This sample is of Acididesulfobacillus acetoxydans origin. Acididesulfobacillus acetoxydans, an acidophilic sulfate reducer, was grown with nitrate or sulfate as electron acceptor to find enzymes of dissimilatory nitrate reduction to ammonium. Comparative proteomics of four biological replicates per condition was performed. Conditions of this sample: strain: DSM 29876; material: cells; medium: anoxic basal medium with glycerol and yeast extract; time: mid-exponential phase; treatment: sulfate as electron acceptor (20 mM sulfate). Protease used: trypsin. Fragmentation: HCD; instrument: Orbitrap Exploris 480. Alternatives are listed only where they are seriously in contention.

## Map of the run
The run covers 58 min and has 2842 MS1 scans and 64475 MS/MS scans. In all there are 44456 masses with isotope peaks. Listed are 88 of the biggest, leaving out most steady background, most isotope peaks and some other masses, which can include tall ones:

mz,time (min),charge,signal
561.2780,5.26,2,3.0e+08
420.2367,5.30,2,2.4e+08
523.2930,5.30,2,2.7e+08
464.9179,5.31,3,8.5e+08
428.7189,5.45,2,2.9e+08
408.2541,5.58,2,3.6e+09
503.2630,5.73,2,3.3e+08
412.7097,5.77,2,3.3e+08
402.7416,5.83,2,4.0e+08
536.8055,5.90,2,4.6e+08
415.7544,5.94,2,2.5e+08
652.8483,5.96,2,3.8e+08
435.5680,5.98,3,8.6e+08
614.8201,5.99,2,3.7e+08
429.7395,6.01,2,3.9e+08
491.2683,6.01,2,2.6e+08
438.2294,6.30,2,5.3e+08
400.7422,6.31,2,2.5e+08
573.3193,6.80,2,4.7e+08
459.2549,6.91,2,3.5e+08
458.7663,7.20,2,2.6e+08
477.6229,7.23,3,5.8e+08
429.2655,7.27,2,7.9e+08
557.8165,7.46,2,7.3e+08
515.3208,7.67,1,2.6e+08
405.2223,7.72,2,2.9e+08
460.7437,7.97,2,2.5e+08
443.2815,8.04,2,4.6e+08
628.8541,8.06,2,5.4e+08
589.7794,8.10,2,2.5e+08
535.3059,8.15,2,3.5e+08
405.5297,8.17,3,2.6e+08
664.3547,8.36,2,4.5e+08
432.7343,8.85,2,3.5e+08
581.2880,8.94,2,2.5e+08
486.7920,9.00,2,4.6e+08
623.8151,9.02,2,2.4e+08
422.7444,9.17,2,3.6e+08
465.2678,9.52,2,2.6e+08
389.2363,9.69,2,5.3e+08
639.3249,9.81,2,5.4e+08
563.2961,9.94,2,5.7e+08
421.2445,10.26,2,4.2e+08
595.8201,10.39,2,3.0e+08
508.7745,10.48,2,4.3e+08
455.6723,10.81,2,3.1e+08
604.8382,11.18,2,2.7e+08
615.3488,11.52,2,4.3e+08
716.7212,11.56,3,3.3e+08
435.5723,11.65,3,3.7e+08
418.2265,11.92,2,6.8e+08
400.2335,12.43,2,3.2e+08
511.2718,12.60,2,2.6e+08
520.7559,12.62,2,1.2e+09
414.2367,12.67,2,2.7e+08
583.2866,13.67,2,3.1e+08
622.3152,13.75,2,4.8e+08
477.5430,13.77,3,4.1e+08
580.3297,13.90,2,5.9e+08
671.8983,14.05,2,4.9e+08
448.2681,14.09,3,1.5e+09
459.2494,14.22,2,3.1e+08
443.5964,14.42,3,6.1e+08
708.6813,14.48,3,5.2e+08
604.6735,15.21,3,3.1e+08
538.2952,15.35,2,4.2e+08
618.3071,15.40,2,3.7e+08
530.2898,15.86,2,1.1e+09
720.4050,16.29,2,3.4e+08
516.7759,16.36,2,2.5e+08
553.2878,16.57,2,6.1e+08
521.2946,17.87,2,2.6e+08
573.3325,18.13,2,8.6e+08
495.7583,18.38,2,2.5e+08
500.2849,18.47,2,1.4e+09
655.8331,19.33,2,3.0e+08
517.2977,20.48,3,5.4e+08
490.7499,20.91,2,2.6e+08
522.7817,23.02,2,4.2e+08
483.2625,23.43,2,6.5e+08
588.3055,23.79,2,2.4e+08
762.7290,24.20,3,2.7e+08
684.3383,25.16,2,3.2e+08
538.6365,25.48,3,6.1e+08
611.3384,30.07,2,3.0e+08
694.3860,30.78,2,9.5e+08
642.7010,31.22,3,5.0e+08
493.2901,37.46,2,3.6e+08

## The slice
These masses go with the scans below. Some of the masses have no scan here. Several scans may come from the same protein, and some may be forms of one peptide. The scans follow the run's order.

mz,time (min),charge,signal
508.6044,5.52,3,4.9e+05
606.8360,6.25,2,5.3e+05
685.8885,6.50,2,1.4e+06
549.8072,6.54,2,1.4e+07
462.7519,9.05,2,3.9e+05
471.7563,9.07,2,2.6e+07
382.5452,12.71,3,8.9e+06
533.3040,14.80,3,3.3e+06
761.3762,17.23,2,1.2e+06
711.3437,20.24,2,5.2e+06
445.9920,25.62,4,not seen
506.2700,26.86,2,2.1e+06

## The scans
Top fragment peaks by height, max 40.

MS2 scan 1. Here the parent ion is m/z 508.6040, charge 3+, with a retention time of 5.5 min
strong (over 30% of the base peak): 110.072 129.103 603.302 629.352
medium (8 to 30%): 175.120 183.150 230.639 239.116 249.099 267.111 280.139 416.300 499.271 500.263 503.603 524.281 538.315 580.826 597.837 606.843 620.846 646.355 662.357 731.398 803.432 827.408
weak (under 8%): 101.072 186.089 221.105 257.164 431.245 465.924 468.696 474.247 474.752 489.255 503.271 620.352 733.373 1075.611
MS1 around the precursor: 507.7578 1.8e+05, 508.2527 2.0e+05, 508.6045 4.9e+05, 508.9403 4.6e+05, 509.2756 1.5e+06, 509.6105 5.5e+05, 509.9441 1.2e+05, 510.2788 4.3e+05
Peak assignments: 175.120 -> y1, 230.639 -> y3++, 733.373 -> y6, 474.752 -> y8++, 524.281 -> y9++, 580.826 -> y10++, 629.352 -> y11++, 267.111 -> b2, 620.352 -> y11-H2O++, 620.846 -> y11-NH3++, 249.099 -> b2-H2O, 239.116 -> a2, 110.072 -> immonium H
Best candidate: (+42.01)-SHPLVSKTGDERR
Est. probability: 99%
Close rivals: -

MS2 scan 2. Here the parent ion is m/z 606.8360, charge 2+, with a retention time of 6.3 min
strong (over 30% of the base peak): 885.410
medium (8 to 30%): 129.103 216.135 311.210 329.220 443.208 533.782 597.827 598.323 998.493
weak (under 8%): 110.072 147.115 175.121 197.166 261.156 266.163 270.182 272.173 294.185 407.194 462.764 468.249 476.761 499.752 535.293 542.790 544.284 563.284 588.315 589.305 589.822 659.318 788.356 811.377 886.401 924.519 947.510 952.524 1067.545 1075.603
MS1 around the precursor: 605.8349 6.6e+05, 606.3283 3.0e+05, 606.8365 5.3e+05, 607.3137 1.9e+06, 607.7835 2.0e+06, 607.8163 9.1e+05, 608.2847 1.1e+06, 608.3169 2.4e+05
Peak assignments: 147.115 -> y1, 261.156 -> y2, 947.510 -> y8, 1075.603 -> y9, 266.163 -> b2, 952.524 -> b8, 476.761 -> b8++, 533.782 -> b9++, 129.103 -> y1-H2O, 468.249 -> b8-NH3++, 924.519 -> a8, 597.827 -> parent-H2O++, 598.323 -> parent-NH3++, 110.072 -> immonium H
Best candidate: HKRFPNTANK
Est. probability: 90%
Close rivals: -
Apparently also in the isolation window: SKLPEDASNPR (2+), giving 175.121 -> y1, 216.135 -> b2, 272.173 -> y2, 329.220 -> b3, 544.284 -> y5, 659.318 -> y6, 788.356 -> y7, 885.410 -> y8, 998.493 -> y9

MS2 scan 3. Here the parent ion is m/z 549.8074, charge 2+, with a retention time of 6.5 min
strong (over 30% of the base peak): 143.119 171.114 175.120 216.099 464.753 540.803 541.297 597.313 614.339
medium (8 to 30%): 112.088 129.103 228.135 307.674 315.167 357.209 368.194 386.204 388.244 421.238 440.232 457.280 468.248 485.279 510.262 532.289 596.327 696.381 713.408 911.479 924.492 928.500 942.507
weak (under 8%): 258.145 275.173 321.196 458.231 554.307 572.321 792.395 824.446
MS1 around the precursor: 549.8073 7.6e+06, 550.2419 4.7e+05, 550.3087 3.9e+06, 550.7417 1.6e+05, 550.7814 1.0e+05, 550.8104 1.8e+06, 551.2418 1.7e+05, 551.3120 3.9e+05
Peak assignments: 175.120 -> y1, 388.244 -> y3, 614.339 -> y5, 307.674 -> y5++, 713.408 -> y6, 357.209 -> y6++, 421.238 -> y7++, 928.500 -> y8, 464.753 -> y8++, 171.114 -> b2, 258.145 -> b3, 386.204 -> b4, 485.279 -> b5, 924.492 -> b9, 596.327 -> y5-H2O, 597.313 -> y5-NH3, 696.381 -> y6-NH3, 824.446 -> y7-NH3, 911.479 -> y8-NH3, 368.194 -> b4-H2O, 468.248 -> b5-NH3, 143.119 -> a2, 457.280 -> a5, 540.803 -> parent-H2O++, 541.297 -> parent-NH3++, 216.099 -> int. SQ, 228.135 -> int. QV, 315.167 -> int. SQV, 112.088 -> immonium R-NH3
Best candidate: GISQVPEGRR
Est. probability: 99%
Close rivals: -

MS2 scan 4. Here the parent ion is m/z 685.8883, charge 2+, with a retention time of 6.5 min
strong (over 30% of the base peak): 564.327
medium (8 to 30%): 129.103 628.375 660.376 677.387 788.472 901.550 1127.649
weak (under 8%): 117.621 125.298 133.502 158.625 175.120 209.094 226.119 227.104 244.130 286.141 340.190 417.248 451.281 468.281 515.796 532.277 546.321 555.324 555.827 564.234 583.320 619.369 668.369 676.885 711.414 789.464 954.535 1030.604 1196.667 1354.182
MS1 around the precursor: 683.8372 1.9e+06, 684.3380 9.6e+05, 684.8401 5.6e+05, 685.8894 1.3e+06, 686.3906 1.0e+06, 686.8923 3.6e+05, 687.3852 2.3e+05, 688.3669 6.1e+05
Peak assignments: 175.120 -> y1, 417.248 -> y3, 532.277 -> y4, 660.376 -> y5, 788.472 -> y6, 901.550 -> y7, 451.281 -> y7++, 1030.604 -> y8, 515.796 -> y8++, 1127.649 -> y9, 564.327 -> y9++, 628.375 -> y10++, 244.130 -> b2, 583.320 -> b5, 711.414 -> b6, 954.535 -> b8, 1196.667 -> b10, 555.324 -> y9-H2O++, 619.369 -> y10-H2O++, 226.119 -> b2-H2O, 227.104 -> b2-NH3, 676.885 -> parent-H2O++, 677.387 -> parent-NH3++, 340.190 -> int. PEI, 555.827 -> y9-H2O++ iso1
Best candidate: DKPEIKKDLER
Est. probability: 99%
Close rivals: -

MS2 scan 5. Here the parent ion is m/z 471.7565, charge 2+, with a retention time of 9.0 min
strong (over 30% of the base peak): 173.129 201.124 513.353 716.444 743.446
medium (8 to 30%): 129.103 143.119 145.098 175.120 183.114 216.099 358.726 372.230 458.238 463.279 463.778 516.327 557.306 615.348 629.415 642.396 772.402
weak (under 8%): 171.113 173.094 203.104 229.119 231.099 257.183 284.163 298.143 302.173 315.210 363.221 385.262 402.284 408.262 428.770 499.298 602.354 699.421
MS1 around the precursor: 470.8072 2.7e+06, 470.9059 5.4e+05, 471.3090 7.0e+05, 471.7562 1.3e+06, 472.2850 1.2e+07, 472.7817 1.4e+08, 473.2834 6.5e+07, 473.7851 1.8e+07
Against scan 3, this peptide measures about 156.10 Da lighter. Recurring here: scan 3's b2 and y1. Shifted by that mass: scan 3's y5 to 458.238 (y4 here), y6 to 557.306 (y5 here), y8 to 772.402 (y7 here).
Peak assignments: 175.120 -> y1, 458.238 -> y4, 557.306 -> y5, 772.402 -> y7, 171.113 -> b2, 143.119 -> a2
Best candidate: GISQVPEGR
Est. probability: 90%
Close rivals: -

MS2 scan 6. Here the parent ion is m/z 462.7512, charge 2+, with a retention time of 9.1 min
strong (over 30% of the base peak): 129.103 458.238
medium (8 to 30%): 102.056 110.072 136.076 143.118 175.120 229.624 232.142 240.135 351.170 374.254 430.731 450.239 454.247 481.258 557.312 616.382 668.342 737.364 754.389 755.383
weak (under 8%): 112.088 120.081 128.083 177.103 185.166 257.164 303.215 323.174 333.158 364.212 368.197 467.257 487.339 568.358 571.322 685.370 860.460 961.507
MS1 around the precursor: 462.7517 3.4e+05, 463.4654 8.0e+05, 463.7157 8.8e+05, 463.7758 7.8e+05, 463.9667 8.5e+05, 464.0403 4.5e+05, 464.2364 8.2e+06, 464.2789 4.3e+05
Compared with scan 5, the neutral mass is about 18.01 Da lighter. Recurring here: that scan's y1, y4 and y5. Moved by the same mass: that scan's y7 to 754.389.
Peak assignments: 175.120 -> y1, 232.142 -> y2, 458.238 -> y4, 229.624 -> y4++, 557.312 -> y5, 685.370 -> y6, 754.389 -> y7, 240.135 -> b3, 368.197 -> b4, 467.257 -> b5, 668.342 -> y6-NH3, 737.364 -> y7-NH3, 351.170 -> b4-NH3, 450.239 -> b5-NH3, 143.118 -> a2, 102.056 -> immonium E, 112.088 -> immonium R-NH3
Best candidate: GIS(-18.01)QVPEGR
Est. probability: 90%
Close rivals: -

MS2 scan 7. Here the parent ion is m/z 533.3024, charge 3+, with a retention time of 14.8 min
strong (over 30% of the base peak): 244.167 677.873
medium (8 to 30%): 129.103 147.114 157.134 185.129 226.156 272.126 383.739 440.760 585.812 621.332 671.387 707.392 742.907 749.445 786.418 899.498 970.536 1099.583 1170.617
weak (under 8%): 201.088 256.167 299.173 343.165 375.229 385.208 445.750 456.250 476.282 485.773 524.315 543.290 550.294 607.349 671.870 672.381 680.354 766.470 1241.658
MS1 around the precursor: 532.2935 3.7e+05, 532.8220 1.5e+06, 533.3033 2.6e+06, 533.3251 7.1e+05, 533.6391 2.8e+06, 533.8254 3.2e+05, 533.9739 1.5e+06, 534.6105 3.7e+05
Peak assignments: 147.114 -> y1, 244.167 -> y2, 607.349 -> y11++, 671.870 -> y12++, 707.392 -> y13++, 742.907 -> y14++, 185.129 -> b2, 256.167 -> b3, 385.208 -> b4, 456.250 -> b5, 899.498 -> b9, 677.873 -> b13++, 129.103 -> y1-H2O, 226.156 -> y2-H2O, 157.134 -> a2, 201.088 -> int. AE, 272.126 -> int. AAE, 343.165 -> int. AAEA
Best candidate: LAAEALDKSLRADPK
Est. probability: 99%
Close rivals: -

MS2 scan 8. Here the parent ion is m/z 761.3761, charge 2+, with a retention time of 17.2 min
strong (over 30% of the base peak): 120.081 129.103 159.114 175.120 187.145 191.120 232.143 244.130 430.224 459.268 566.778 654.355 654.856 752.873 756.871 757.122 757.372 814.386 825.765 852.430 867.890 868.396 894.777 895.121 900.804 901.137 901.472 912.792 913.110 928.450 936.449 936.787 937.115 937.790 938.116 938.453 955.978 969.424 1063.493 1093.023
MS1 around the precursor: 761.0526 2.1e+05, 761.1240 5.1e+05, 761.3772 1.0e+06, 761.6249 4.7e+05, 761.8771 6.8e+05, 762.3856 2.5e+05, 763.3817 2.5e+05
Peak assignments: 175.120 -> y1, 459.268 -> y4, 901.472 -> y8, 1063.493 -> b9, 752.873 -> parent-NH3++
Best candidate: TRYAEVMPDVANR
Est. probability: 90%
Close rivals: -

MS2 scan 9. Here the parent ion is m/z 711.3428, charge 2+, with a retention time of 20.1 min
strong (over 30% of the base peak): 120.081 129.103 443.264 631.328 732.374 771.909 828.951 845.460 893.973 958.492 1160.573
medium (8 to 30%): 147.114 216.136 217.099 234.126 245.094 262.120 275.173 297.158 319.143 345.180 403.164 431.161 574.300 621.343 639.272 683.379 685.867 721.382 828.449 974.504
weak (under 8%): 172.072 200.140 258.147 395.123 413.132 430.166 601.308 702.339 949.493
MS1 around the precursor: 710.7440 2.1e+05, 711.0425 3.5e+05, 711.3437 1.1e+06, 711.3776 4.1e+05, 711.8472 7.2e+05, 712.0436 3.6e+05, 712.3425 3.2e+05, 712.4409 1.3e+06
Peak assignments: 147.114 -> y1, 275.173 -> y2, 443.264 -> y4, 574.300 -> y5, 631.328 -> y6, 732.374 -> y7, 845.460 -> y8, 974.504 -> y9, 1160.573 -> y11, 262.120 -> b2, 319.143 -> b3, 129.103 -> y1-H2O, 258.147 -> y2-NH3, 245.094 -> b2-NH3, 431.161 -> b4-NH3, 234.126 -> a2, 702.339 -> parent-H2O++, 172.072 -> int. NG, 297.158 -> int. PAQ, 120.081 -> immonium F
Best candidate: FNGEELTGMPAQK
Est. probability: 99%
Close rivals: -

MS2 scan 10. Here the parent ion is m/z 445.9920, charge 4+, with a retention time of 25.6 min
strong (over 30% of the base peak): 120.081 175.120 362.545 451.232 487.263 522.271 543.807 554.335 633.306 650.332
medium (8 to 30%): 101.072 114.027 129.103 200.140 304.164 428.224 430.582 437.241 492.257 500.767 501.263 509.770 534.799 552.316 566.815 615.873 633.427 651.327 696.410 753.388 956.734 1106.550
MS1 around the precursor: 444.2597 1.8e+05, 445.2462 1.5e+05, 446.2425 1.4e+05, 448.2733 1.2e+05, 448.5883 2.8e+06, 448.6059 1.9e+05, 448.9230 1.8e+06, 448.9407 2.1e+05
Peak assignments: 175.120 -> y1, 304.164 -> y2, 451.232 -> y3, 522.271 -> y4, 650.332 -> y5, 509.770 -> b8++, 633.306 -> y5-NH3, 753.388 -> b6-NH3, 500.767 -> b8-H2O++, 501.263 -> b8-NH3++, 101.072 -> a1, 120.081 -> immonium F
Best candidate: QLRDEKTFIQAFER
Est. probability: 90%
Close rivals: -

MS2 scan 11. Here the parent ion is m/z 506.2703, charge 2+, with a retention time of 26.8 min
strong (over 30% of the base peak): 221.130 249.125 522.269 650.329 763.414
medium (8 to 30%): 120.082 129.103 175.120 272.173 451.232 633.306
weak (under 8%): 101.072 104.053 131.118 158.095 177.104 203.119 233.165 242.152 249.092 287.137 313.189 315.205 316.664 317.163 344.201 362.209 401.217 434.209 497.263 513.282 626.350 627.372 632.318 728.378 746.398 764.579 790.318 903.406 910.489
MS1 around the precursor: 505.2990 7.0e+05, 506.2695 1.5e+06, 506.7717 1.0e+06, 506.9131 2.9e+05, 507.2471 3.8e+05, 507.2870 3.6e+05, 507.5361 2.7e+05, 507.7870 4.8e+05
Relative to scan 10, the neutral mass is about 769.41 Da lighter. The peaks in common include that scan's y1, y3, y4 and y5.
Peak assignments: 175.120 -> y1, 451.232 -> y3, 522.269 -> y4, 650.329 -> y5, 763.414 -> y6, 910.489 -> y7, 249.125 -> b2, 362.209 -> b3, 158.095 -> y1-NH3, 287.137 -> y2-NH3, 434.209 -> y3-NH3, 632.318 -> y5-H2O, 633.306 -> y5-NH3, 316.664 -> y5-H2O++, 344.201 -> b3-H2O, 221.130 -> a2, 497.263 -> parent-H2O++, 242.152 -> int. IQ, 313.189 -> int. IQA, 101.072 -> immonium Q, 120.082 -> immonium F
Best candidate: TFIQAFER
Est. probability: 99%
Close rivals: -

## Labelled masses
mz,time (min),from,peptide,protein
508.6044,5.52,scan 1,(+42.01)-SHPLVSKTGDERR,Tetratricopeptide repeat protein (A0A8S0WY42)
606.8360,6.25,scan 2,HKRFPNTANK,"Small acid-soluble spore protein, alpha/beta-type, conserved site (A0A8S0X0S5)"
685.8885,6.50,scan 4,DKPEIKKDLER,ABC transporter (A0A8S0WE29)
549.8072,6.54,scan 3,GISQVPEGRR,ABC transporter (A0A8S0WE29)
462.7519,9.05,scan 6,GIS(-18.01)QVPEGR,ABC transporter (A0A8S0WE29)
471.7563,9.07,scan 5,GISQVPEGR,ABC transporter (A0A8S0WE29)
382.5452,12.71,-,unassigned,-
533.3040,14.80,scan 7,LAAEALDKSLRADPK,Tetratricopeptide repeat protein (A0A8S0WY42)
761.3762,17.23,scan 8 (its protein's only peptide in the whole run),TRYAEVMPDVANR,priA (rests on one peptide)
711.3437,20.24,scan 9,FNGEELTGMPAQK,ABC transporter (A0A8S0WE29)
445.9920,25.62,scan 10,QLRDEKTFIQAFER,ATP-grasp 4 super protein (A0A8S0X6B1)
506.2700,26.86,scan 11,TFIQAFER,ATP-grasp 4 super protein (A0A8S0X6B1)

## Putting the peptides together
- Scans 1 and 7: 2 peptides of Tetratricopeptide repeat protein (DEACI_1935, A0A8S0WY42). These scans cover residues 2-14 and 137-151 of its 386 residues.
- Scans 3, 4, 5, 6 and 9: 4 peptides of ABC transporter (DEACI_0431, A0A8S0WE29). These scans cover residues 60-72, 77-86 and 106-116 of its 234 residues.
- Scans 10 and 11: 2 peptides of ATP-grasp 4 super protein (DEACI_2861, A0A8S0X6B1). These scans cover residues 39-52 of its 395 residues.